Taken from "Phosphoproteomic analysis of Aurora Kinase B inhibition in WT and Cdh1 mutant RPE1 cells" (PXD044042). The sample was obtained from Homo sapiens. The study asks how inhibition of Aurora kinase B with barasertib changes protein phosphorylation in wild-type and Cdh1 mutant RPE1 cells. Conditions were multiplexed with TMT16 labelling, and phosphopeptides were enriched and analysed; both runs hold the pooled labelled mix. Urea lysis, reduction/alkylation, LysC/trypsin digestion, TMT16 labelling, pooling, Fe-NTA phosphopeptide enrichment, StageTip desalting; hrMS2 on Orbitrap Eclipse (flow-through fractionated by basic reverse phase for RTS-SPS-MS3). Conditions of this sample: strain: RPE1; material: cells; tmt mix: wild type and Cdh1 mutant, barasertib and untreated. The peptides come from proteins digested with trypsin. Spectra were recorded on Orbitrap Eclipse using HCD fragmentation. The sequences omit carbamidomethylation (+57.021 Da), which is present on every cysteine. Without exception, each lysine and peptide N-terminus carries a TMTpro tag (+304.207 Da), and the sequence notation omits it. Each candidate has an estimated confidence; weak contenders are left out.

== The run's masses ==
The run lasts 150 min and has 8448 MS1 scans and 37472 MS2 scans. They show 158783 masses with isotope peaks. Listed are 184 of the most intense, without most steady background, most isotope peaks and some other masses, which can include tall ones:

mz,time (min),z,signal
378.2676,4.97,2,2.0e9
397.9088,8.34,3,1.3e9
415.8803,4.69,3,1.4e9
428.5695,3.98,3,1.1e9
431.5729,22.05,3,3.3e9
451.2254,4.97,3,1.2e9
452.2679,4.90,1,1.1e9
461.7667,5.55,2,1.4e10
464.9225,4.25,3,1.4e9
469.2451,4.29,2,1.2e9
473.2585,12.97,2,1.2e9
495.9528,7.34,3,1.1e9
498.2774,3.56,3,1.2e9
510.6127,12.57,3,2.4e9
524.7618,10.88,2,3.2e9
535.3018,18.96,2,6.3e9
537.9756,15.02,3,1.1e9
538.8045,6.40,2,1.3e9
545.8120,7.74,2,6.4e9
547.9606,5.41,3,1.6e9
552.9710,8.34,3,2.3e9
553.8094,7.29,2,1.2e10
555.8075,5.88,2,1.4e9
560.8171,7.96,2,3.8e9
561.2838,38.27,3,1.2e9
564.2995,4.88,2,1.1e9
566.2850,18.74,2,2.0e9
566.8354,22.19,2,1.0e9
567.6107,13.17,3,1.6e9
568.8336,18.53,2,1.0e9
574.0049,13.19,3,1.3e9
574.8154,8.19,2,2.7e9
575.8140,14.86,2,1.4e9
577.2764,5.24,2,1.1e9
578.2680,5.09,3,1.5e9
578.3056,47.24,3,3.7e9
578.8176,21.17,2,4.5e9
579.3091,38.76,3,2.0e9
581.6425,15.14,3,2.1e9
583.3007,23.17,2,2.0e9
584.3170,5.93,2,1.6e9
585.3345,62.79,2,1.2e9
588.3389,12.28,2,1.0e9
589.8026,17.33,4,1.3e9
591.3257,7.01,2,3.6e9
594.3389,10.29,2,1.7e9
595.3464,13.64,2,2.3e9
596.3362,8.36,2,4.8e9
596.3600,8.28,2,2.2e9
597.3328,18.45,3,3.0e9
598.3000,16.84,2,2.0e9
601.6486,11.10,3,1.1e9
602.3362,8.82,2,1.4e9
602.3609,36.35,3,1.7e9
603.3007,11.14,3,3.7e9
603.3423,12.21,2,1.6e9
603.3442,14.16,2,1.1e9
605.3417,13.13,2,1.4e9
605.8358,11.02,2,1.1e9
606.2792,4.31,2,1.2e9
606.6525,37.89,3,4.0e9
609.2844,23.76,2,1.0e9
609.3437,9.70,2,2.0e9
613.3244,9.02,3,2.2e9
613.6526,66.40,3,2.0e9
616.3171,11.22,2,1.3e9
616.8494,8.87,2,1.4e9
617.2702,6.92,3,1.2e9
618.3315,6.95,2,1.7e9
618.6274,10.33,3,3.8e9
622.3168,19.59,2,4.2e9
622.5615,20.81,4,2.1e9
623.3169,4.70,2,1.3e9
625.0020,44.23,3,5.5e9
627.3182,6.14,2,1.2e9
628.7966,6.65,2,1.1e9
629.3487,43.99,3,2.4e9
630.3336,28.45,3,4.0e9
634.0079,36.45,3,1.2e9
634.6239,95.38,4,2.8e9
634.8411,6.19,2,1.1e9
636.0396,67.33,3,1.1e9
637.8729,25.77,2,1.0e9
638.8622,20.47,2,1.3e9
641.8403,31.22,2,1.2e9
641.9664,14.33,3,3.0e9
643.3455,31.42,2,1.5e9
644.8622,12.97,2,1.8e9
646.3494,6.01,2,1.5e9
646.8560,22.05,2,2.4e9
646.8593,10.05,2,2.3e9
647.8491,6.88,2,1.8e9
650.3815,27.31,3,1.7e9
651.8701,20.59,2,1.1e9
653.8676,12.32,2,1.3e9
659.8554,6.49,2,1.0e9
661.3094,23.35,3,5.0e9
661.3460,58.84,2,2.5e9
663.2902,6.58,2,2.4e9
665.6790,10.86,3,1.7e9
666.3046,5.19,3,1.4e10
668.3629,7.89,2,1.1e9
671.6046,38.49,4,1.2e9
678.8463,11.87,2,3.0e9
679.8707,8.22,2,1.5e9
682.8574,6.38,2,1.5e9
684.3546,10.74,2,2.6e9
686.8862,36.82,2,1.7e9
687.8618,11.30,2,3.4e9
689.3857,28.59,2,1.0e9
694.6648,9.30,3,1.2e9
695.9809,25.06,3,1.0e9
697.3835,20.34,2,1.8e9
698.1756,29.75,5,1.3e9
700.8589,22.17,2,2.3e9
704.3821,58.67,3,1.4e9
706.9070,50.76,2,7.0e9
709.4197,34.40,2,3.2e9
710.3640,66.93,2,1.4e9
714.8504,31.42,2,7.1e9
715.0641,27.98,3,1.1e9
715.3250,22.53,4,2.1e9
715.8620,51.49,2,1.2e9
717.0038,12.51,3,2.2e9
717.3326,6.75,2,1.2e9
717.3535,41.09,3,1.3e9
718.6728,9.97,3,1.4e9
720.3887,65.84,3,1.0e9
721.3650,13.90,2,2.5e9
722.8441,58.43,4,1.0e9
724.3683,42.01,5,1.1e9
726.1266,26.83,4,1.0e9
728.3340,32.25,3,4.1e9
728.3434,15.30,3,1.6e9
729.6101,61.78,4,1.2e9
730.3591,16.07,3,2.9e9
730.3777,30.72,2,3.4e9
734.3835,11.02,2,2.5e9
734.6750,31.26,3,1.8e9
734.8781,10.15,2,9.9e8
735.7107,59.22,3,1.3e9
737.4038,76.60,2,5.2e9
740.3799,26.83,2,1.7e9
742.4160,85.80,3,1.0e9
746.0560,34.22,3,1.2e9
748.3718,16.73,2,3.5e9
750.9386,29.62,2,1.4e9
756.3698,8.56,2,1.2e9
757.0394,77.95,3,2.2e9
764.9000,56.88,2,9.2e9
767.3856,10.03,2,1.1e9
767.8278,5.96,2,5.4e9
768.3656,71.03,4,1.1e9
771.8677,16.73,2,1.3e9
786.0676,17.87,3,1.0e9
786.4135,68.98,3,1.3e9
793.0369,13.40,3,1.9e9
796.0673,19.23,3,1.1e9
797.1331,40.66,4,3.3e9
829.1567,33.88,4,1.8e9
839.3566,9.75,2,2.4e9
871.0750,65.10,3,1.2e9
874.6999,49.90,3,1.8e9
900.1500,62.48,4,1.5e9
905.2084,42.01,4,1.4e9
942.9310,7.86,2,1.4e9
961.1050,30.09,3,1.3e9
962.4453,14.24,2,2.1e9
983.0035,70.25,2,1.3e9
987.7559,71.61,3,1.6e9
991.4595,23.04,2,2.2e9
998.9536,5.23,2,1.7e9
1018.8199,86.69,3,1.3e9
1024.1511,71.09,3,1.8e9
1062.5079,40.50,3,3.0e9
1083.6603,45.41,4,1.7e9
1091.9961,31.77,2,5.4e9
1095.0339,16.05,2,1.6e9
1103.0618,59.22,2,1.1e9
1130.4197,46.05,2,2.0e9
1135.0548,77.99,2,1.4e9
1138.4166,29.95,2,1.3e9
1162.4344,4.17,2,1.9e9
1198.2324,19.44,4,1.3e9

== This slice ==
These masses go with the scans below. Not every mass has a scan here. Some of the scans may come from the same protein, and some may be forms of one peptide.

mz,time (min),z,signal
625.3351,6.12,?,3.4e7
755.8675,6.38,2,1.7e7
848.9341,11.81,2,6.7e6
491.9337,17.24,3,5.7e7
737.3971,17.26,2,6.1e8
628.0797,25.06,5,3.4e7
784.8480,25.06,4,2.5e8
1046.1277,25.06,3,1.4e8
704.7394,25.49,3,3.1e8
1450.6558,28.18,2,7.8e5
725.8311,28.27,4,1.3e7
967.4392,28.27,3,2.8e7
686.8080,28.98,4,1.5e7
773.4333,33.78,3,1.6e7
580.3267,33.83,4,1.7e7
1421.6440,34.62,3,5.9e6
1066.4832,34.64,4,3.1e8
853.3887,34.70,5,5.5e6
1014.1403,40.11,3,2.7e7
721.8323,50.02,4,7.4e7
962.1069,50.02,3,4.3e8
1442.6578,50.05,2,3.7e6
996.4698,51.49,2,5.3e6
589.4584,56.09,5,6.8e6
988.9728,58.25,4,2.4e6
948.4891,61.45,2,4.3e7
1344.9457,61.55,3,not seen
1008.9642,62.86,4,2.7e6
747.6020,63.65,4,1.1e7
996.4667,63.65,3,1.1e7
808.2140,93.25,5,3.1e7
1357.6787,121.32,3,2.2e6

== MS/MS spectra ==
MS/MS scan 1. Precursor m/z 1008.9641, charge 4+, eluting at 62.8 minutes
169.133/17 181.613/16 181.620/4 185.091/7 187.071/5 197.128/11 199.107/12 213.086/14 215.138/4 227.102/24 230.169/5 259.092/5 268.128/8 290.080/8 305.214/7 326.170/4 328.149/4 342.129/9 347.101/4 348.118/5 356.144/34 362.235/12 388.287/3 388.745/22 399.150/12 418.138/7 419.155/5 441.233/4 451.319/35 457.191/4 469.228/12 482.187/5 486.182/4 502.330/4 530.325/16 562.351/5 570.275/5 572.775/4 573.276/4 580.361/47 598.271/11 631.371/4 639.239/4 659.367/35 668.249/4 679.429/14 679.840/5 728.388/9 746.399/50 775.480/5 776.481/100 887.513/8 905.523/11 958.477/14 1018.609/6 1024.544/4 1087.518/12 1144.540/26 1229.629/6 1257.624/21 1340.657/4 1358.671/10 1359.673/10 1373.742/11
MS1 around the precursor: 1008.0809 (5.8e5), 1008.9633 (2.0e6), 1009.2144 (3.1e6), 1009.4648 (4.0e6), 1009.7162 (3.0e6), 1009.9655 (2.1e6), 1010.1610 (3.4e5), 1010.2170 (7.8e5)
Candidates:
* GPAESPDEGITTTEGEGECEQT(ph)PEELEPVEK (favoured)
* GPAESPDEGITTT(ph)EGEGECEQTPEELEPVEK (outside chance)
* GPAESPDEGITT(ph)TEGEGECEQTPEELEPVEK (outside chance)
Annotation (first sequence):
- 169.133: int. PV-28
- 185.091: int. SP
- 187.071: int. EG
- 197.128: int. PV
- 199.107: int. PE-28
- 213.086: int. PD
- 215.138: int. IT
- 227.102: int. PE
- 259.092: int. EE
- 290.080: int. EC
- 305.214: cleaved tag
- 326.170: int. EPV
- 342.129: int. PDE
- 347.101: int. GEC
- 356.144: int. PEE
- 362.235: b1
- 388.745: y4^2+
- 399.150: int. PDEG
- 418.138: int. CEQ
- 451.319: y1
- 469.228: int. PEEL
- 502.330: a3
- 530.325: b3
- 562.351: y2-18
- 580.361: y2
- 598.271: int. PEELE
- 631.371: a4
- 659.367: b4
- 679.429: y3
- 728.388: b5-18
- 746.399: b5
- 776.481: y4
- 887.513: y5-18
- 905.523: y5
- 958.477: b7
- 1018.609: y6
- 1087.518: b8
- 1144.540: b9
- 1229.629: a10
- 1257.624: b10
- 1340.657: b11-18
- 1358.671: b11
- 1359.673: b11 iso1
- 1373.742: y9

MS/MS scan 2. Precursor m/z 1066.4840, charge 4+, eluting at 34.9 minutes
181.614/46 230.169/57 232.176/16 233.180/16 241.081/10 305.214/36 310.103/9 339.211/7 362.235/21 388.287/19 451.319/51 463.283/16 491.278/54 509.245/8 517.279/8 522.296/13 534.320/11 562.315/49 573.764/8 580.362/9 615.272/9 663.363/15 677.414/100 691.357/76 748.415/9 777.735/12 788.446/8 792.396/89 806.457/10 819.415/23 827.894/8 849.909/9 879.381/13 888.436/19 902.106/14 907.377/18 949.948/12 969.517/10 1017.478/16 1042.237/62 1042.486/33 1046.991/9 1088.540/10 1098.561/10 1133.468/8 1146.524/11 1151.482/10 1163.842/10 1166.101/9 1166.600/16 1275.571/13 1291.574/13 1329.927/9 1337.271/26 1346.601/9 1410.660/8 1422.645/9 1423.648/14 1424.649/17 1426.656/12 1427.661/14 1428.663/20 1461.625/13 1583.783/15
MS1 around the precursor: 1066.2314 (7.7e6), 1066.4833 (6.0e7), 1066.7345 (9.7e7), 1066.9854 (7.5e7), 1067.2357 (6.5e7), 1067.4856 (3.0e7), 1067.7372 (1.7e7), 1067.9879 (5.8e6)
Candidates:
* GEAEQS(ph)EEEADEEDKAEDAREEEYEPEK (secure)
Annotation:
- 305.214: cleaved tag
- 339.211: y3^2+
- 362.235: b1
- 451.319: y1
- 463.283: a2
- 491.278: b2
- 534.320: a3
- 562.315: b3
- 580.362: y2
- 663.363: a4
- 677.414: y3
- 691.357: b4
- 748.415: int. EDKA
- 777.735: y14^3+
- 788.446: y4-18
- 792.396: y10^2+
- 806.457: y4
- 819.415: b5
- 849.909: y11^2+
- 888.436: b6-98
- 902.106: y17^3+
- 949.948: y13^2+
- 969.517: y5
- 1017.478: b7-98
- 1098.561: y6
- 1146.524: b8-98
- 1166.101: y14^2+
- 1166.600: y14^2+ iso1
- 1275.571: b9-98
- 1291.574: b18-98^2+
- 1346.601: b10-98
- 1461.625: b11-98
- 1583.783: y10

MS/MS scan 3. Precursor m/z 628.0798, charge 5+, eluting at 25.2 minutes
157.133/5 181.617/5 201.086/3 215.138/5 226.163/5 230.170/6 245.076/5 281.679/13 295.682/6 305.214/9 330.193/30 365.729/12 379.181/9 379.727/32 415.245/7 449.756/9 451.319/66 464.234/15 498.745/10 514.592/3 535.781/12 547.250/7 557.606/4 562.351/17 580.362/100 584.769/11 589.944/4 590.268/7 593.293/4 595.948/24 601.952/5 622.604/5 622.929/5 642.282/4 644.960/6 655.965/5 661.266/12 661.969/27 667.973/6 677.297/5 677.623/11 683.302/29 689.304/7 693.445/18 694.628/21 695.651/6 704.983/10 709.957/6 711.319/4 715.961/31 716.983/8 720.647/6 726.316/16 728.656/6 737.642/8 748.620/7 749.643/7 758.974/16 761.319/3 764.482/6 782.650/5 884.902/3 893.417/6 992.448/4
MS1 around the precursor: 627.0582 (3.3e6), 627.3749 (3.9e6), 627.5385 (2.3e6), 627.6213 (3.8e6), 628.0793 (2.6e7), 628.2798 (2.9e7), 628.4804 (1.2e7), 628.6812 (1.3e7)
Candidates:
* RES(ph)VAS(ph)GDDRAEEDM(ox)DEAIEK (secure)
Annotation:
- 201.086: int. AE
- 226.163: y1^2+
- 245.076: int. ED
- 281.679: y2-18^2+
- 295.682: b2^2+
- 305.214: cleaved tag
- 330.193: b3-98^2+
- 379.181: b3^2+
- 379.727: b4-98^2+
- 415.245: b5-98^2+
- 451.319: y1
- 464.234: b5^2+
- 498.745: b6-98^2+
- 562.351: y2-18
- 580.362: y2
- 584.769: b8-98^2+
- 622.929: b13^3+
- 642.282: b9-98^2+
- 661.266: b14^3+
- 693.445: y3
- 748.620: b16^3+
- 764.482: y4

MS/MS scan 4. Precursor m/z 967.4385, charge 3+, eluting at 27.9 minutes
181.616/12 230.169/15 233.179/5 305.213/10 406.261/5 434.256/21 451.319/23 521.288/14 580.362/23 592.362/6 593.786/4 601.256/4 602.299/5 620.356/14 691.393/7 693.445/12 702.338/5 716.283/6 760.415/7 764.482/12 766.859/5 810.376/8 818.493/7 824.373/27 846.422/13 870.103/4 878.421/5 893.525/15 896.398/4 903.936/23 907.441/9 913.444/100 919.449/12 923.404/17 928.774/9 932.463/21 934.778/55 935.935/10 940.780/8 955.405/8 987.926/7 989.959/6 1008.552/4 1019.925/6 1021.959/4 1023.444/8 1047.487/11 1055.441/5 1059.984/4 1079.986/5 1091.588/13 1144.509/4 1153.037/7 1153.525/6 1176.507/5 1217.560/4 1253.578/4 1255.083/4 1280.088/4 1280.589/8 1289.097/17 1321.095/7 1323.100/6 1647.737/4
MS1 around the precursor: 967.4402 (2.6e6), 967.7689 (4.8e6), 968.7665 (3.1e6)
Against scan 3, this peptide measures about 236.07 Da lighter. The peaks in common include that scan's y1, y2, y3 and y4.
Candidates:
* ESVAS(ph)GDDRAEEDM(ox)DEAIEK (secure)
Annotation:
- 305.213: cleaved tag
- 406.261: a1
- 434.256: b1
- 451.319: y1
- 521.288: b2
- 580.362: y2
- 592.362: a3
- 602.299: b9-98^2+
- 620.356: b3
- 691.393: b4
- 693.445: y3
- 702.338: b11-98^2+
- 760.415: b5-98
- 764.482: y4
- 766.859: b12-98^2+
- 824.373: b13-98^2+
- 846.422: y12-64^2+
- 878.421: y12^2+
- 893.525: y5
- 903.936: y13-64^2+
- 932.463: b7-98
- 934.778: precursor-98^3+
- 935.935: y13^2+
- 955.405: b15-98^2+
- 989.959: y15-64^2+
- 1008.552: y6
- 1019.925: b16-98^2+
- 1021.959: y15^2+
- 1047.487: b8-98
- 1055.441: b17-98^2+
- 1091.588: y7-64
- 1176.507: b19-98^2+
- 1253.578: y8-17
- 1647.737: b13-98

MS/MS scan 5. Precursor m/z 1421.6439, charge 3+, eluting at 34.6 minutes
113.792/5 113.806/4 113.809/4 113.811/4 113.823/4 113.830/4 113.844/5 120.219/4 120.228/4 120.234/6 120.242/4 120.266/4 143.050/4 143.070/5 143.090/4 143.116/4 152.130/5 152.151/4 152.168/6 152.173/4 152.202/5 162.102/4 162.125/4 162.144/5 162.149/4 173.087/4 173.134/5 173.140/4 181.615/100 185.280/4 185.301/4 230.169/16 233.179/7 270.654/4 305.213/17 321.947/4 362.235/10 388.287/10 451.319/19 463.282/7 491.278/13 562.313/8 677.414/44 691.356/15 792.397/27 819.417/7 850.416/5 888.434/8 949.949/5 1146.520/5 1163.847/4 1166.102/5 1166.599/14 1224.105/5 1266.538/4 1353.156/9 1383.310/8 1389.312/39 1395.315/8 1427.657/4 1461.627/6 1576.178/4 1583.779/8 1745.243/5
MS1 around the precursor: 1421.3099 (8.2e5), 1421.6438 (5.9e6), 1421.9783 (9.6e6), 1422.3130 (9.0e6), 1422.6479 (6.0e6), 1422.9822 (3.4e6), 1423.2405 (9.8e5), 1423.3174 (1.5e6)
The same neutral mass as scan 2, in a different charge state and at about the same time. Recurring here: scan 2's b4, b5, y1, y3, y10, y10^2+, y13^2+ and y14^2+.
Candidates:
* GEAEQS(ph)EEEADEEDKAEDAREEEYEPEK (probable)
Annotation:
- 305.213: cleaved tag
- 362.235: b1
- 451.319: y1
- 463.282: a2
- 491.278: b2
- 562.313: b3
- 677.414: y3
- 691.356: b4
- 792.397: y10^2+
- 819.417: b5
- 888.434: b6-98
- 949.949: y13^2+
- 1146.520: b8-98
- 1166.102: y14^2+
- 1461.627: b11-98
- 1583.779: y10

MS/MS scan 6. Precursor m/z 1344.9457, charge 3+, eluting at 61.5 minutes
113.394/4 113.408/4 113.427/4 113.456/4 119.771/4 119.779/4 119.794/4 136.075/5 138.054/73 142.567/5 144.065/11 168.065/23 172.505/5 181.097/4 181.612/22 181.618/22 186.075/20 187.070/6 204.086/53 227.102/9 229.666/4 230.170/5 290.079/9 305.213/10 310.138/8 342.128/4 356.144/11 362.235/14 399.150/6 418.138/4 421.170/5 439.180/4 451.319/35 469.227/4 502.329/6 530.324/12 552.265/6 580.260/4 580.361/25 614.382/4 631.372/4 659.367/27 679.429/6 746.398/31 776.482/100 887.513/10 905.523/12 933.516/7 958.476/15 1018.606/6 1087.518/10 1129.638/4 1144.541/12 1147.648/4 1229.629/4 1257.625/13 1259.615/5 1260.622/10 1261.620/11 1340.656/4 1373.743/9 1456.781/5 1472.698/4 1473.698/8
Candidates:
* GPAESPDEGITTTEGEGECEQT(ph)PEELEPVEK (probable)
Annotation:
- 187.070: int. EG
- 227.102: int. PE
- 290.079: int. EC
- 305.213: cleaved tag
- 342.128: int. PDE
- 356.144: int. PEE
- 362.235: b1
- 399.150: int. PDEG
- 418.138: int. CEQ
- 451.319: y1
- 469.227: int. PEEL
- 502.329: a3
- 530.324: b3
- 580.361: y2
- 631.372: a4
- 659.367: b4
- 679.429: y3
- 746.398: b5
- 776.482: y4
- 887.513: y5-18
- 905.523: y5
- 958.476: b7
- 1018.606: y6
- 1087.518: b8
- 1129.638: y7-18
- 1144.541: b9
- 1147.648: y7
- 1229.629: a10
- 1257.625: b10
- 1340.656: b11-18
- 1373.743: y9
- 1456.781: y10-98

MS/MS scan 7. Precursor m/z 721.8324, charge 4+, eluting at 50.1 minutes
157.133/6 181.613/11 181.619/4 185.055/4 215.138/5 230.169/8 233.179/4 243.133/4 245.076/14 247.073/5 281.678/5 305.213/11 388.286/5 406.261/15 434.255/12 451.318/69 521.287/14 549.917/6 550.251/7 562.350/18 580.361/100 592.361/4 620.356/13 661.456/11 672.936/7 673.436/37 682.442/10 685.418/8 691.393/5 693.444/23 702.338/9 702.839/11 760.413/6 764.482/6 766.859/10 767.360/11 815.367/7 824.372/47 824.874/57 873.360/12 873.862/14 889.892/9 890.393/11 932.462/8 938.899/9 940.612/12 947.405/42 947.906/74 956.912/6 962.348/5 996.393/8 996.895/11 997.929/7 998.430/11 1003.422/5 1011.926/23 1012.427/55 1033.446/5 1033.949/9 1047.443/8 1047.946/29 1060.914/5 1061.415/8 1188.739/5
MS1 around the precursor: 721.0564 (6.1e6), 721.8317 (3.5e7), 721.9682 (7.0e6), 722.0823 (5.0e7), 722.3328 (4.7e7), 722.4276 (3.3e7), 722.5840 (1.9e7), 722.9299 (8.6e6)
Relative to scan 4, the neutral mass is about 15.99 Da lighter. Shared peaks include that scan's b1, b2, b3, b4, y1, y2, y3 and y4.
Candidates:
* ESVAS(ph)GDDRAEEDMDEAIEK (secure)
Annotation:
- 215.138: int. IE-28
- 243.133: int. IE
- 245.076: int. ED
- 247.073: int. DM
- 281.678: y2-18^2+
- 305.213: cleaved tag
- 406.261: a1
- 434.255: b1
- 451.318: y1
- 521.287: b2
- 562.350: y2-18
- 580.361: y2
- 592.361: a3
- 620.356: b3
- 691.393: b4
- 693.444: y3
- 702.338: b11-98^2+
- 702.839: b11-98^2+ iso1
- 760.413: b5-98
- 764.482: y4
- 766.859: b12-98^2+
- 767.360: b12-98^2+ iso1
- 824.372: b13-98^2+
- 824.874: b13-98^2+ iso1
- 873.360: b13^2+
- 873.862: b13^2+ iso1
- 889.892: b14-98^2+
- 890.393: b14-98^2+ iso1
- 932.462: b7-98
- 947.405: b15-98^2+
- 947.906: b15-98^2+ iso1
- 996.393: b15^2+
- 996.895: b15^2+ iso1
- 1011.926: b16-98^2+
- 1012.427: b7-18
- 1047.443: b17-98^2+
- 1060.914: b16^2+
- 1061.415: b16^2+ iso1

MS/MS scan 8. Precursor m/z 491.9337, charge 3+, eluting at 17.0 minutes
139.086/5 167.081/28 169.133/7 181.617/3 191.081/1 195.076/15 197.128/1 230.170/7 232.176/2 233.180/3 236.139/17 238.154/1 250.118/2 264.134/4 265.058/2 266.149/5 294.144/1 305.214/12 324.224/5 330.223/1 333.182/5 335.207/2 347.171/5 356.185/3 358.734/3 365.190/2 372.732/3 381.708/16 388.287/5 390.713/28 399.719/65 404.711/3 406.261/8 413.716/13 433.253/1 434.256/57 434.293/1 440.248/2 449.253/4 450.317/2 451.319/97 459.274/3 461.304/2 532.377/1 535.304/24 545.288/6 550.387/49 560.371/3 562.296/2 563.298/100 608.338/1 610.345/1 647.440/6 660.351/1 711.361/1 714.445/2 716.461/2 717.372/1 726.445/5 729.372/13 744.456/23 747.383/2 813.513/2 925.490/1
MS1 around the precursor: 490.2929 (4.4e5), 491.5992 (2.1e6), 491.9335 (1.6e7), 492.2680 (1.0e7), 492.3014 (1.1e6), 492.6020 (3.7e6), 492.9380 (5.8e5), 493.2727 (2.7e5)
Candidates:
* EEPS(ph)PVK (secure)
Annotation:
- 169.133: int. PV-28
- 197.128: int. PV
- 265.058: int. PS(ph)
- 305.214: cleaved tag
- 324.224: y3^2+
- 358.734: y4-98^2+
- 406.261: a1
- 434.256: b1
- 434.293: y1-17
- 451.319: y1
- 459.274: precursor-98^3+
- 532.377: y2-18
- 535.304: a2
- 545.288: b2-18
- 550.387: y2
- 563.298: b2
- 647.440: y3
- 660.351: b3
- 716.461: y4-98
- 729.372: b4-98
- 813.513: y5-98
- 925.490: b6-98

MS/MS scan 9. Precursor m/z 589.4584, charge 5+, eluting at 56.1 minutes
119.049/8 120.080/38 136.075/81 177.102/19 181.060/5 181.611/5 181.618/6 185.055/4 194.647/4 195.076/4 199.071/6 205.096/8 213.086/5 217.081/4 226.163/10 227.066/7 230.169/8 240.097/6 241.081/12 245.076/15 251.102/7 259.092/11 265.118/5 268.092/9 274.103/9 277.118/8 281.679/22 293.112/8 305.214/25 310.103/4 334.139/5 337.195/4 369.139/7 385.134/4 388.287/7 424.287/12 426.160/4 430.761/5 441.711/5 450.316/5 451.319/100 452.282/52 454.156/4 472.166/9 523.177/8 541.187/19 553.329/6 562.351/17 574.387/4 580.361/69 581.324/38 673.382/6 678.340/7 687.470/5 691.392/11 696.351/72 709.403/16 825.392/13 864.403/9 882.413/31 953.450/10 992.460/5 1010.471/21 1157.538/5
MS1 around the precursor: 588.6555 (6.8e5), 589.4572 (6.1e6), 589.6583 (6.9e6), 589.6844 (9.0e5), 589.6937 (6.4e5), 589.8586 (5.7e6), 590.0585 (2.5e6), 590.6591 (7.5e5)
Candidates:
* FEDEGAGFEES(ph)SETGDYEEK (outside chance)
* FEDEGAGFEESS(ph)ETGDYEEK (outside chance)
* FEDEGAGFEESSET(ph)GDYEEK (outside chance)
* FEDEGAGFEESSETGDY(ph)EEK (outside chance)
Annotation (first sequence):
- 120.080: immonium F
- 136.075: immonium Y
- 177.102: int. GF-28
- 199.071: int. SE-18
- 205.096: int. GF
- 217.081: int. SE
- 226.163: y1^2+
- 227.066: int. ED-18
- 241.081: int. EE-18
- 245.076: int. ED
- 259.092: int. EE
- 265.118: int. YE-28
- 274.103: int. TGD
- 277.118: int. FE
- 281.679: y2-18^2+
- 293.112: int. YE
- 305.214: cleaved tag
- 334.139: int. GFE
- 424.287: a1
- 451.319: y1
- 452.282: b1
- 553.329: a2
- 562.351: y2-18
- 580.361: y2
- 581.324: b2
- 678.340: b3-18
- 691.392: y3-18
- 696.351: b3
- 709.403: y3
- 825.392: b4
- 864.403: b5-18
- 882.413: b5
- 953.450: b6
- 992.460: b7-18
- 1010.471: b7
- 1157.538: b8

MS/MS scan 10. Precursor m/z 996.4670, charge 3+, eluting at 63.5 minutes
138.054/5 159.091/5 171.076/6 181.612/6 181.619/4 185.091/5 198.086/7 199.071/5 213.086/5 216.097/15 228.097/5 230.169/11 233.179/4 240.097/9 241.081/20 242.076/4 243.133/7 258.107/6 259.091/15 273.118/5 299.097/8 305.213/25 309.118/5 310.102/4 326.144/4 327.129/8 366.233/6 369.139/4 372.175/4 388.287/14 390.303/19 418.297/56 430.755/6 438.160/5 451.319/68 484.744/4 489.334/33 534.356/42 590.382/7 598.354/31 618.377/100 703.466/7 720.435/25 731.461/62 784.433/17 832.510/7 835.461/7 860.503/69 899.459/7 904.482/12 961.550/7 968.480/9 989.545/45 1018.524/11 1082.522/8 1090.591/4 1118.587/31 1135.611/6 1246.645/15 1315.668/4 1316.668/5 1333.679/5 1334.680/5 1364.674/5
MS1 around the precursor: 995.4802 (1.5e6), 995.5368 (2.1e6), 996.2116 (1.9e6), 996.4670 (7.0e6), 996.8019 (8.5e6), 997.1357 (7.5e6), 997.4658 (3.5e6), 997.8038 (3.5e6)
Candidates:
* IAELEEEQSQGSTTNS(ph)DWM(ox)K (probable)
Annotation:
- 159.091: immonium W
- 198.086: int. QS-18
- 216.097: int. QS
- 240.097: int. EQ-18
- 241.081: int. EE-18
- 243.133: int. EL
- 258.107: int. EQ
- 259.091: int. EE
- 273.118: int. SQG
- 305.213: cleaved tag
- 372.175: int. ELE
- 390.303: a1
- 418.297: b1
- 451.319: y1
- 484.744: y5-98^2+
- 489.334: b2
- 534.356: y2-64
- 590.382: a3
- 598.354: y2
- 618.377: b3
- 703.466: a4
- 720.435: y3-64
- 731.461: b4
- 784.433: y3
- 832.510: a5
- 835.461: y4-64
- 860.503: b5
- 899.459: y4
- 961.550: a6
- 968.480: y5-98
- 989.545: b6
- 1082.522: y6-98
- 1090.591: a7
- 1118.587: b7
- 1246.645: b8
- 1315.668: b9-18
- 1316.668: b9-18 iso1
- 1333.679: b9
- 1334.680: b9 iso1

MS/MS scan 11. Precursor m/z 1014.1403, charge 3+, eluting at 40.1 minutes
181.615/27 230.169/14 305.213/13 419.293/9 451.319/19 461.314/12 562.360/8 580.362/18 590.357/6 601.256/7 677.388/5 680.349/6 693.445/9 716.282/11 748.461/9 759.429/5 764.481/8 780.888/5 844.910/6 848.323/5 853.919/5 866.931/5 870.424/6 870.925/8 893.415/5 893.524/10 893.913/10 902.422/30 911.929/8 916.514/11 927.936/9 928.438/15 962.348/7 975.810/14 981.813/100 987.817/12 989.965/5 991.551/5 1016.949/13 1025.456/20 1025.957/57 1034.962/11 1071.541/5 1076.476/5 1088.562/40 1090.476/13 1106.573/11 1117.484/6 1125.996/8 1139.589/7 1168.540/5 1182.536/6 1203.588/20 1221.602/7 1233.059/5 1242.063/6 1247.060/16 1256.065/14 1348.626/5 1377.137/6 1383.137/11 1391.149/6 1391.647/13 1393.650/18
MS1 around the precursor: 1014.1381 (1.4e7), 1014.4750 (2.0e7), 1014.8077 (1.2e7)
Compared with scan 3, the neutral mass is about 95.96 Da lighter. Shared peaks include that scan's y1, y2, y3 and y4.
Candidates:
* RESVAS(ph)GDDRAEEDMDEAIEK (probable)
Annotation:
- 305.213: cleaved tag
- 451.319: y1
- 461.314: b1
- 562.360: a2
- 580.362: y2
- 590.357: b2
- 677.388: b3
- 680.349: b10-98^2+
- 693.445: y3
- 759.429: b4-17
- 764.481: y4
- 844.910: b13-98^2+
- 870.424: y12^2+
- 870.925: y12^2+ iso1
- 893.524: y5
- 902.422: b14-98^2+
- 916.514: b6-98
- 927.936: y13^2+
- 928.438: y13^2+ iso1
- 1025.456: b16-98^2+
- 1088.562: b8-98
- 1139.589: y7
- 1203.588: b9-98

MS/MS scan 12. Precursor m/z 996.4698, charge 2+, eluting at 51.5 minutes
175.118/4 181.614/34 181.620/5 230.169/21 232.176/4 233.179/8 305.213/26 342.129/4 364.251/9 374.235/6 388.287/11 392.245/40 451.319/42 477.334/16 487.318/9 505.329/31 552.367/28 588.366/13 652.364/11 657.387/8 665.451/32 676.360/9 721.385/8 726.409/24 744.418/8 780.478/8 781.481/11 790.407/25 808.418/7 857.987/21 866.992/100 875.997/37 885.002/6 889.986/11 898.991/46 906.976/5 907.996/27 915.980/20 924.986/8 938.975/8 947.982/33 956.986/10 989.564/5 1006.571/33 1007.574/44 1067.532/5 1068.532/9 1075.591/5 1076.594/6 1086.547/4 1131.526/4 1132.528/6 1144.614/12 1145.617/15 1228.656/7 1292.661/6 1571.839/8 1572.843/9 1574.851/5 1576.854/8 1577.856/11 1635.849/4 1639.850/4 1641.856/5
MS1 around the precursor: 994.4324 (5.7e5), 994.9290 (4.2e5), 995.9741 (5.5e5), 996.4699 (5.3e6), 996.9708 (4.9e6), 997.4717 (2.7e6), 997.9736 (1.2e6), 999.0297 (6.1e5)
Candidates:
* SLM(ox)S(ph)S(ph)PEDLTK (secure)
Annotation:
- 305.213: cleaved tag
- 342.129: int. PED
- 364.251: a1
- 392.245: b1
- 451.319: y1
- 477.334: a2
- 487.318: b2-18
- 505.329: b2
- 552.367: y2
- 588.366: b3-64
- 652.364: b3
- 665.451: y3
- 721.385: b4-98
- 780.478: y4
- 1006.571: y6
- 1075.591: y7-98
- 1076.594: y7-98 iso1

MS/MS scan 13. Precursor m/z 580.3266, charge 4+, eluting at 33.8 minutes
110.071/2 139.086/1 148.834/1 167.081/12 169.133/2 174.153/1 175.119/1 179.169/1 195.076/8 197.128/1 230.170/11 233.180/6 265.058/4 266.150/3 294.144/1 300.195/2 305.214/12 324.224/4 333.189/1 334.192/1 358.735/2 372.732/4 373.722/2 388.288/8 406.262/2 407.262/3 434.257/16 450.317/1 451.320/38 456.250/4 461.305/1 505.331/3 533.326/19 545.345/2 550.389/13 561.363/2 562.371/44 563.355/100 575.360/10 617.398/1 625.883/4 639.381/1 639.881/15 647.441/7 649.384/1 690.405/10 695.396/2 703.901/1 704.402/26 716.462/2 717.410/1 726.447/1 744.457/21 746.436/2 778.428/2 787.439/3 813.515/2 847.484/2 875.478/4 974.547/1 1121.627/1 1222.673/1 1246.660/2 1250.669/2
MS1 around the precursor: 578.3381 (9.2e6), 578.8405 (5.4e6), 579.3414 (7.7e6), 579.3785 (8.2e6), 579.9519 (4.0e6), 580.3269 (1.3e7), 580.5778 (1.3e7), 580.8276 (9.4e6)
Against scan 8, the neutral mass is about 844.50 Da heavier. The peaks in common include scan 8's b1, y1, y2, y3 and y3^2+.
Candidates:
* EVPSKEEPS(ph)PVK (secure)
Annotation:
- 305.214: cleaved tag
- 324.224: y3^2+
- 358.735: y4-98^2+
- 406.262: a1
- 407.262: y5-98^2+
- 434.257: b1
- 451.320: y1
- 456.250: y5^2+
- 505.331: a2
- 533.326: b2
- 550.389: y2
- 575.360: b5^2+
- 617.398: int. PSK
- 639.881: b6^2+
- 647.441: y3
- 649.384: int. SKE
- 695.396: b7-18^2+
- 704.402: b7^2+
- 716.462: y4-98
- 717.410: b4
- 746.436: int. PSKE
- 778.428: int. SKEE
- 787.439: b9-98^2+
- 813.515: y5-98
- 875.478: int. PSKEE

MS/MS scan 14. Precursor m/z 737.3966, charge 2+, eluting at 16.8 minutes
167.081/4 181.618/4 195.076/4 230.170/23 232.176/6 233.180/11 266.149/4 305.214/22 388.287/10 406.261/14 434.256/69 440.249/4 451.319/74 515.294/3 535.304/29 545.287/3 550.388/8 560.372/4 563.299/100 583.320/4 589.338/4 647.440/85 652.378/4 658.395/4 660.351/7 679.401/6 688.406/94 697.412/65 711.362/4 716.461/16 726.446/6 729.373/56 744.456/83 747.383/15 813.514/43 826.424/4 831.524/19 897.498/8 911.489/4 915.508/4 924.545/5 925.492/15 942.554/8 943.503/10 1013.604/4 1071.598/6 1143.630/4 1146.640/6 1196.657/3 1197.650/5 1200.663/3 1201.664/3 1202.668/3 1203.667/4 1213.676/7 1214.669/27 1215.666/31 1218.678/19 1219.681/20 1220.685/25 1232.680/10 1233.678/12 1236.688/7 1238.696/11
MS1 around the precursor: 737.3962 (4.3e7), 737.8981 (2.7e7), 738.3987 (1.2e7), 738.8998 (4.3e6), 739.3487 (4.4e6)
The same neutral mass as scan 8, at another charge and at about the same time. Recurring here: that scan's b1, b2, b3, y1, y2 and y3.
Candidates:
* EEPS(ph)PVK (secure)
Annotation:
- 305.214: cleaved tag
- 406.261: a1
- 434.256: b1
- 451.319: y1
- 535.304: a2
- 545.287: b2-18
- 550.388: y2
- 563.299: b2
- 647.440: y3
- 660.351: b3
- 688.406: precursor-98^2+
- 716.461: y4-98
- 729.373: b4-98
- 813.514: y5-98
- 826.424: b5-98
- 911.489: y5
- 925.492: b6-98
- 942.554: y6-98

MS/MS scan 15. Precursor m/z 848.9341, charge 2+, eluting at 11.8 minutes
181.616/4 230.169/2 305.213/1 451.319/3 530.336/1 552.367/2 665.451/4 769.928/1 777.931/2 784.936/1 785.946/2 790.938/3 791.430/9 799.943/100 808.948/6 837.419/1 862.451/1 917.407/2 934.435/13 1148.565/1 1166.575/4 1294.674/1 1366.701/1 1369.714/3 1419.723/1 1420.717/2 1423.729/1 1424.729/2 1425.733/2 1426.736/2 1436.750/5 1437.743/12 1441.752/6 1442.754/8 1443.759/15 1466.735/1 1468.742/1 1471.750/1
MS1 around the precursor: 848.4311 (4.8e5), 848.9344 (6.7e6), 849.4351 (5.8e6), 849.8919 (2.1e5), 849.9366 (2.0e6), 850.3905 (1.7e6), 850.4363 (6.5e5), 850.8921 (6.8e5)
Candidates:
* S(ph)RECDITK (favoured)
Annotation:
- 305.213: cleaved tag
- 451.319: y1
- 530.336: b2-98
- 552.367: y2
- 665.451: y3
- 799.943: precursor-98^2+
- 934.435: b5-98
- 1148.565: b7-98

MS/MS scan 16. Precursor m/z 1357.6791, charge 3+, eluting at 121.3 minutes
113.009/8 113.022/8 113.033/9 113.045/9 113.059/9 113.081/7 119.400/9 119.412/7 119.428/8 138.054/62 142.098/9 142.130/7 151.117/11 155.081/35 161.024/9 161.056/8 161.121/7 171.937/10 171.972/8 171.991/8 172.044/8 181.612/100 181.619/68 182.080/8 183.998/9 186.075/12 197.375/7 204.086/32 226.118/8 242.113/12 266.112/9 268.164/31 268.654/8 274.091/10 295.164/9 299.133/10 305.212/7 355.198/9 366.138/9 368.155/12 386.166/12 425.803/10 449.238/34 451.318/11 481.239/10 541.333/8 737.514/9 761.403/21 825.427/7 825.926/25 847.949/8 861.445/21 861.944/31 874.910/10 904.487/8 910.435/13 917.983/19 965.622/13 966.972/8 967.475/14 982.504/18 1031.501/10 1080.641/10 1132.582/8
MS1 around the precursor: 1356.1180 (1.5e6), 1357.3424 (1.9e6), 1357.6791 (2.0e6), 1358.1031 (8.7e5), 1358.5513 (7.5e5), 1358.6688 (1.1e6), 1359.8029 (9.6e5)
Candidates: unassigned

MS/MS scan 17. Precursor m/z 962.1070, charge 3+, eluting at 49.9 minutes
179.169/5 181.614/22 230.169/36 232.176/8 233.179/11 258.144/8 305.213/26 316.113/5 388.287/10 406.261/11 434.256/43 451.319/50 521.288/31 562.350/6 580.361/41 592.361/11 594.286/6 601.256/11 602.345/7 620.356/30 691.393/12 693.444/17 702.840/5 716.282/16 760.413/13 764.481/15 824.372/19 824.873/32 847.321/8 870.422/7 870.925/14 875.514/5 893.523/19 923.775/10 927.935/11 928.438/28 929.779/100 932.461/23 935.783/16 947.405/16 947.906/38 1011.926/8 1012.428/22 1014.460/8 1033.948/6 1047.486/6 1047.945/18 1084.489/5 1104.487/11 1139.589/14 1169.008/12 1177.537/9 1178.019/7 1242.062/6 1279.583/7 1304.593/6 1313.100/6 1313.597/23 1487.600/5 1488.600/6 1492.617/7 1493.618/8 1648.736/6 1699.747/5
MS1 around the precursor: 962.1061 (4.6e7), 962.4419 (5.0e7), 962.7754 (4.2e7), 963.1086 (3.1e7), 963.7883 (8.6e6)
The same neutral mass as scan 7, in a different charge state and at about the same time. Recurring here: scan 7's b1, b2, b3, b4, y1, y2, y3 and y4.
Candidates:
* ESVAS(ph)GDDRAEEDMDEAIEK (secure)
Annotation:
- 258.144: int. SVA
- 305.213: cleaved tag
- 316.113: int. DEA
- 406.261: a1
- 434.256: b1
- 451.319: y1
- 521.288: b2
- 562.350: y2-18
- 580.361: y2
- 592.361: a3
- 602.345: b3-18
- 620.356: b3
- 691.393: b4
- 693.444: y3
- 760.413: b5-98
- 764.481: y4
- 824.372: b13-98^2+
- 824.873: b13-98^2+ iso1
- 870.422: y12^2+
- 870.925: y12^2+ iso1
- 875.514: y5-18
- 893.523: y5
- 927.935: y13^2+
- 932.461: b7-98
- 947.405: b15-98^2+
- 1011.926: b16-98^2+
- 1012.428: b7-18
- 1047.486: b8-98
- 1139.589: y7

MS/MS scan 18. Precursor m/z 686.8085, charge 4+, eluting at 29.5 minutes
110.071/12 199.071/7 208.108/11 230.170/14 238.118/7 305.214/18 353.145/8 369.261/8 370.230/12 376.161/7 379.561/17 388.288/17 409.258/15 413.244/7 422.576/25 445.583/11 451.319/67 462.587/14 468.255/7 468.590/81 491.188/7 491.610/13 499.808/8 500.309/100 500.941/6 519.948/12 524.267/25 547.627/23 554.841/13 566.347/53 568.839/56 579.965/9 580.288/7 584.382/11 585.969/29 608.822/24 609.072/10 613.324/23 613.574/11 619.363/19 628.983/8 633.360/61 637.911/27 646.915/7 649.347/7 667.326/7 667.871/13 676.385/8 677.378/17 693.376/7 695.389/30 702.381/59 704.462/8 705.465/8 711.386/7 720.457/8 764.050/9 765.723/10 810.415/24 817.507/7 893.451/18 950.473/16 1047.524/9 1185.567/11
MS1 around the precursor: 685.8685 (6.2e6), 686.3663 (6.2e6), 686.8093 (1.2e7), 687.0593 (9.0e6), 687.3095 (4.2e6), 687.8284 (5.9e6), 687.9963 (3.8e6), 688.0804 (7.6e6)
Candidates:
* KFDHES(ph)S(ph)PGT(ph)DEDK (secure)
Annotation:
- 110.071: immonium H
- 305.214: cleaved tag
- 369.261: b1^2+
- 379.561: b4^3+
- 422.576: b5^3+
- 451.319: y1
- 500.309: b3^2+
- 524.267: y7-98^2+
- 566.347: y2
- 568.839: b4^2+
- 633.360: b5^2+
- 667.871: b6-98^2+
- 677.378: y3-18
- 695.389: y3
- 810.415: y4
- 893.451: y5-98
- 950.473: y6-98
- 1047.524: y7-98

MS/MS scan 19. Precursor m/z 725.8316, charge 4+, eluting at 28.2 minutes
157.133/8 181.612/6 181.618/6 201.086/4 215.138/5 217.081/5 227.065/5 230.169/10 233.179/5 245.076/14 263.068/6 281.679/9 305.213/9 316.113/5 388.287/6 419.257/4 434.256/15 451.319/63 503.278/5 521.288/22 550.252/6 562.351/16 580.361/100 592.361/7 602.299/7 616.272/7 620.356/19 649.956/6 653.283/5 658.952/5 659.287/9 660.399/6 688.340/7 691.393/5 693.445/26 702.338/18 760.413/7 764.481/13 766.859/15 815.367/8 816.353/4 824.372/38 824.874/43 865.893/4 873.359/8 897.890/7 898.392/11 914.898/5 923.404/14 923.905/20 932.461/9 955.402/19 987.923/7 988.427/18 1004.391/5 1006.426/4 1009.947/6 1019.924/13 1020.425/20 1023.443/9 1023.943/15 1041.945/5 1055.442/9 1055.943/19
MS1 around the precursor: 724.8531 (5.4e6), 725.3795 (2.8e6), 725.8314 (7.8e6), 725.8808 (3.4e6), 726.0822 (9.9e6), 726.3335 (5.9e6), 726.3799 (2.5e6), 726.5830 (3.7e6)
The same neutral mass as scan 4, in a different charge state and at about the same time. Recurring here: that scan's b1, b2, b3, b4, y1, y2, y3 and y4.
Candidates:
* ESVAS(ph)GDDRAEEDM(ox)DEAIEK (secure)
Annotation:
- 201.086: int. AE
- 217.081: int. ED-28
- 227.065: int. ED-18
- 245.076: int. ED
- 263.068: int. DM(ox)
- 281.679: y2-18^2+
- 305.213: cleaved tag
- 316.113: int. DEA
- 434.256: b1
- 451.319: y1
- 503.278: b2-18
- 521.288: b2
- 562.351: y2-18
- 580.361: y2
- 592.361: a3
- 602.299: b9-98^2+
- 620.356: b3
- 691.393: b4
- 693.445: y3
- 702.338: b11-98^2+
- 760.413: b5-98
- 764.481: y4
- 766.859: b12-98^2+
- 824.372: b13-98^2+
- 824.874: b13-98^2+ iso1
- 873.359: b13^2+
- 897.890: b14-98^2+
- 898.392: b14-98^2+ iso1
- 932.461: b7-98
- 955.402: b15-98^2+
- 1004.391: b15^2+
- 1019.924: b16-98^2+
- 1020.425: b16-98^2+ iso1
- 1055.442: b17-98^2+
- 1055.943: b17-98^2+ iso1

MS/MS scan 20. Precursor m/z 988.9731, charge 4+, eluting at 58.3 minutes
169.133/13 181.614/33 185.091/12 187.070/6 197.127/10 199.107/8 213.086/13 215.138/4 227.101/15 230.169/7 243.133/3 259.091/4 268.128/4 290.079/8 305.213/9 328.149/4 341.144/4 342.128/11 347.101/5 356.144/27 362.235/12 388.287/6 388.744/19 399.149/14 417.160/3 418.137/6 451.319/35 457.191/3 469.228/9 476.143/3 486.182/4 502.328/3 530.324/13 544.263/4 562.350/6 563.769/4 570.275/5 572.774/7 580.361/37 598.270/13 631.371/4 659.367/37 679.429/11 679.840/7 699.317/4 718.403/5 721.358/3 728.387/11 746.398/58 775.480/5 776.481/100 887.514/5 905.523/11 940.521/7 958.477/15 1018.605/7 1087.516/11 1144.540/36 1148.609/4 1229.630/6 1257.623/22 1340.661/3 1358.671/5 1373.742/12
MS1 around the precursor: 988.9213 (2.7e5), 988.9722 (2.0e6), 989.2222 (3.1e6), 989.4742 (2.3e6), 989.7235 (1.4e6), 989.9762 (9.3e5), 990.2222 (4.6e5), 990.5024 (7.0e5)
Relative to scan 6, the neutral mass is about 79.95 Da lighter. The peaks in common include that scan's b10, y1, y2, y3, y4, y5, y6 and y9.
Candidates:
* GPAESPDEGITTTEGEGECEQTPEELEPVEK (secure)
Annotation:
- 169.133: int. PV-28
- 185.091: int. SP
- 187.070: int. EG
- 197.127: int. PV
- 199.107: int. TP
- 213.086: int. PD
- 215.138: int. IT
- 227.101: int. PE
- 243.133: int. EL
- 259.091: int. EE
- 290.079: int. EC
- 305.213: cleaved tag
- 328.149: int. TPE
- 342.128: int. PDE
- 347.101: int. GEC
- 356.144: int. PEE
- 362.235: b1
- 388.744: y4^2+
- 399.149: int. PDEG
- 417.160: int. TEGE
- 418.137: int. CEQ
- 451.319: y1
- 457.191: int. TPEE
- 469.228: int. PEEL
- 476.143: int. EGEC
- 502.328: a3
- 530.324: b3
- 562.350: y2-18
- 580.361: y2
- 598.270: int. PEELE
- 631.371: a4
- 659.367: b4
- 679.429: y3
- 718.403: a5
- 728.387: b5-18
- 746.398: b5
- 776.481: y4
- 887.514: y5-18
- 905.523: y5
- 958.477: b7
- 1018.605: y6
- 1087.516: b8
- 1144.540: b9
- 1229.630: a10
- 1257.623: b10
- 1340.661: b11-18
- 1358.671: b11
- 1373.742: y9

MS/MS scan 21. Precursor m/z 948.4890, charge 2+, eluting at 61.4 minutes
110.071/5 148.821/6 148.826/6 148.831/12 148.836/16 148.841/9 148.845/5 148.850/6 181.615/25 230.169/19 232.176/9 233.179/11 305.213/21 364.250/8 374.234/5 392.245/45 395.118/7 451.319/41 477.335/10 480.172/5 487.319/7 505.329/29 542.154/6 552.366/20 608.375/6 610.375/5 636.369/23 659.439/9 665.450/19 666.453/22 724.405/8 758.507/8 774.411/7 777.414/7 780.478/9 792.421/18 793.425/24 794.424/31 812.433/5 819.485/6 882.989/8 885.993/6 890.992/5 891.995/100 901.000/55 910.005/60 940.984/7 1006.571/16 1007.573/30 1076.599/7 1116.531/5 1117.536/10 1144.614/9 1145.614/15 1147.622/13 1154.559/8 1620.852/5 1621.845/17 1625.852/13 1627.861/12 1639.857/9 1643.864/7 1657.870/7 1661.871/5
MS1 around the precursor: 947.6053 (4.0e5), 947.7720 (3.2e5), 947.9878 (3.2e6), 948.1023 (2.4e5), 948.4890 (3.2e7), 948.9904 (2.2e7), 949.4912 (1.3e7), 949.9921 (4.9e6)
Relative to scan 12, this peptide measures about 95.96 Da lighter. Recurring here: scan 12's b1, b2, y1, y2, y3, y4 and y6.
Candidates:
* SLMSS(ph)PEDLTK (favoured)
* SLMS(ph)SPEDLTK (outside chance)
Annotation (first sequence):
- 305.213: cleaved tag
- 364.250: a1
- 392.245: b1
- 451.319: y1
- 477.335: a2
- 487.319: b2-18
- 505.329: b2
- 552.366: y2
- 608.375: a3
- 636.369: b3
- 665.450: y3
- 780.478: y4
- 792.421: b5-98
- 1006.571: y6

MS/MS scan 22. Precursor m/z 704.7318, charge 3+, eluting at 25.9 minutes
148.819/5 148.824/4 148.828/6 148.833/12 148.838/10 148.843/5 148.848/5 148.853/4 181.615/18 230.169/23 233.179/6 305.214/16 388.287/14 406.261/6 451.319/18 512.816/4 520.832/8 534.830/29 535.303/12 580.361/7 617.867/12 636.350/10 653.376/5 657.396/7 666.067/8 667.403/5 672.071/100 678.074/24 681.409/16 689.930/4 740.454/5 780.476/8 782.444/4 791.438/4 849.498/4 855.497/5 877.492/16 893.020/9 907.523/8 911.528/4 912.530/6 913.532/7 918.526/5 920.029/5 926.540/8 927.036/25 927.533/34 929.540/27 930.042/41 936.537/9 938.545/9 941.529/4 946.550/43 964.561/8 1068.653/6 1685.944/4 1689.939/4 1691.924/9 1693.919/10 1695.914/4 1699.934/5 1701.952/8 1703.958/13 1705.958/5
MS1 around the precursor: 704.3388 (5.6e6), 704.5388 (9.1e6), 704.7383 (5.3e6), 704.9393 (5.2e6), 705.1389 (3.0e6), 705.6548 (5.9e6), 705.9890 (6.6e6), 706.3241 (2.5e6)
Candidates:
* TETKPS(ph)VTEK (secure)
Annotation:
- 305.214: cleaved tag
- 406.261: b1
- 451.319: y1
- 534.830: b4^2+
- 535.303: b2
- 580.361: y2
- 617.867: b6-98^2+
- 636.350: b3
- 667.403: b7-98^2+
- 672.071: precursor-98^3+
- 681.409: y3
- 689.930: y7-98^2+
- 740.454: y8-98^2+
- 780.476: y4
- 782.444: b9-98^2+
- 849.498: y5-98
- 946.550: y6-98
- 1068.653: b4

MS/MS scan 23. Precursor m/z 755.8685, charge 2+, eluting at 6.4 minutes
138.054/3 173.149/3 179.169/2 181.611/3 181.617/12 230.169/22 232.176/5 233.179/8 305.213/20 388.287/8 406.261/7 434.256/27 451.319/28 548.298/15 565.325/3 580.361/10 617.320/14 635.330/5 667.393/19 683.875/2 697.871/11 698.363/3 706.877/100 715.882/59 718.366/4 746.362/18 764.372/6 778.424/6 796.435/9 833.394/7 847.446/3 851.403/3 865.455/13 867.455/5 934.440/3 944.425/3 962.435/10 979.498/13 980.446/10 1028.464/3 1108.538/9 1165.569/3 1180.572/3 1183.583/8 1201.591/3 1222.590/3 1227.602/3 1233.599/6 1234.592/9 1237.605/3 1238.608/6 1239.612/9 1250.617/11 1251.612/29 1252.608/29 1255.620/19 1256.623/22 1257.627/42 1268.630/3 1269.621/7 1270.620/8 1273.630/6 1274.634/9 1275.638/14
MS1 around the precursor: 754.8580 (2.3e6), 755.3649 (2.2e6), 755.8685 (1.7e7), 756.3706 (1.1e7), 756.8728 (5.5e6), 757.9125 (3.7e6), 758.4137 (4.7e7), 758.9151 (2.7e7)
Candidates:
* ENS(ph)ESEK (probable)
* ENSES(ph)EK (outside chance)
Annotation (first sequence):
- 305.213: cleaved tag
- 406.261: a1
- 434.256: b1
- 451.319: y1
- 548.298: b2
- 580.361: y2
- 617.320: b3-98
- 667.393: y3
- 706.877: precursor-98^2+
- 746.362: b4-98
- 778.424: y4-18
- 796.435: y4
- 833.394: b5-98
- 865.455: y5-98
- 962.435: b6-98
- 979.498: y6-98

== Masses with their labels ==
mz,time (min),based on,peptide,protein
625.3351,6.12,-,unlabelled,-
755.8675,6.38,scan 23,ENS(ph)ESEK (site uncertain),PPIG
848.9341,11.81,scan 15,S(ph)RECDITK (uncertain),"PPIG, if the peptide is right"
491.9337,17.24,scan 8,EEPS(ph)PVK,MAP1B
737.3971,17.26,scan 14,EEPS(ph)PVK,MAP1B
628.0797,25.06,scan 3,RES(ph)VAS(ph)GDDRAEEDM(ox)DEAIEK,MAP1B
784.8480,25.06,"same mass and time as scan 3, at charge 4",RES(ph)VAS(ph)GDDRAEEDM(ox)DEAIEK,MAP1B
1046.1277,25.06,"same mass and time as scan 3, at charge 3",RES(ph)VAS(ph)GDDRAEEDM(ox)DEAIEK,MAP1B
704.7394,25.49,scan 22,TETKPS(ph)VTEK,MAP1B
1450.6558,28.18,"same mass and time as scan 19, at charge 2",ESVAS(ph)GDDRAEEDM(ox)DEAIEK,MAP1B
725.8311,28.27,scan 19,ESVAS(ph)GDDRAEEDM(ox)DEAIEK,MAP1B
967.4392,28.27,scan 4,ESVAS(ph)GDDRAEEDM(ox)DEAIEK,MAP1B
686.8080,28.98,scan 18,KFDHES(ph)S(ph)PGT(ph)DEDK,PPIG
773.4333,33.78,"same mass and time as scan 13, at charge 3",EVPSKEEPS(ph)PVK,MAP1B
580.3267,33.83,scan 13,EVPSKEEPS(ph)PVK,MAP1B
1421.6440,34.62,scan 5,GEAEQS(ph)EEEADEEDKAEDAREEEYEPEK,MAP1B
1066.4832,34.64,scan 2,GEAEQS(ph)EEEADEEDKAEDAREEEYEPEK,MAP1B
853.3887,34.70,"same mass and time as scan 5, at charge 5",GEAEQS(ph)EEEADEEDKAEDAREEEYEPEK,MAP1B
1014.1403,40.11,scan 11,RESVAS(ph)GDDRAEEDMDEAIEK,MAP1B
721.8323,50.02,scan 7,ESVAS(ph)GDDRAEEDMDEAIEK,MAP1B
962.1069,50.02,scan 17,ESVAS(ph)GDDRAEEDMDEAIEK,MAP1B
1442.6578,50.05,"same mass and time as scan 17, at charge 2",ESVAS(ph)GDDRAEEDMDEAIEK,MAP1B
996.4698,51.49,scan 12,SLM(ox)S(ph)S(ph)PEDLTK,MAP1B
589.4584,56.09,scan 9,FEDEGAGFEES(ph)SETGDYEEK (site uncertain),MAP1B
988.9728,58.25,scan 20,GPAESPDEGITTTEGEGECEQTPEELEPVEK,MAP1B
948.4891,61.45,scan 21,SLMSS(ph)PEDLTK (site uncertain),MAP1B
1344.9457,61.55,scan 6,GPAESPDEGITTTEGEGECEQT(ph)PEELEPVEK,MAP1B
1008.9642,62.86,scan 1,GPAESPDEGITTTEGEGECEQT(ph)PEELEPVEK (site uncertain),MAP1B
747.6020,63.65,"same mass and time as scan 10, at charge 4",IAELEEEQSQGSTTNS(ph)DWM(ox)K,MAP1B
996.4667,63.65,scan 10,IAELEEEQSQGSTTNS(ph)DWM(ox)K,MAP1B
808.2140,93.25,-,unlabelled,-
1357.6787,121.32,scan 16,unlabelled,-

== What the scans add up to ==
- Scans 1, 2, 3, 4, 5, 6, 7, 8, 9, 10, 11, 12, 13, 14, 17, 19, 20, 21 and 22: 10 peptides of Microtubule-associated protein 1B (MAP1B, P46821). These scans cover residues 328-347, 596-617, 828-838, 887-917, 926-945 and 990-1038 of its 2468 residues.
- Scans 18 and 23: 2 peptides of Peptidyl-prolyl cis-trans isomerase G (PPIG, Q13427). These scans cover residues 656-662 and 739-752 of its 754 residues. Scan 15 may belong here too.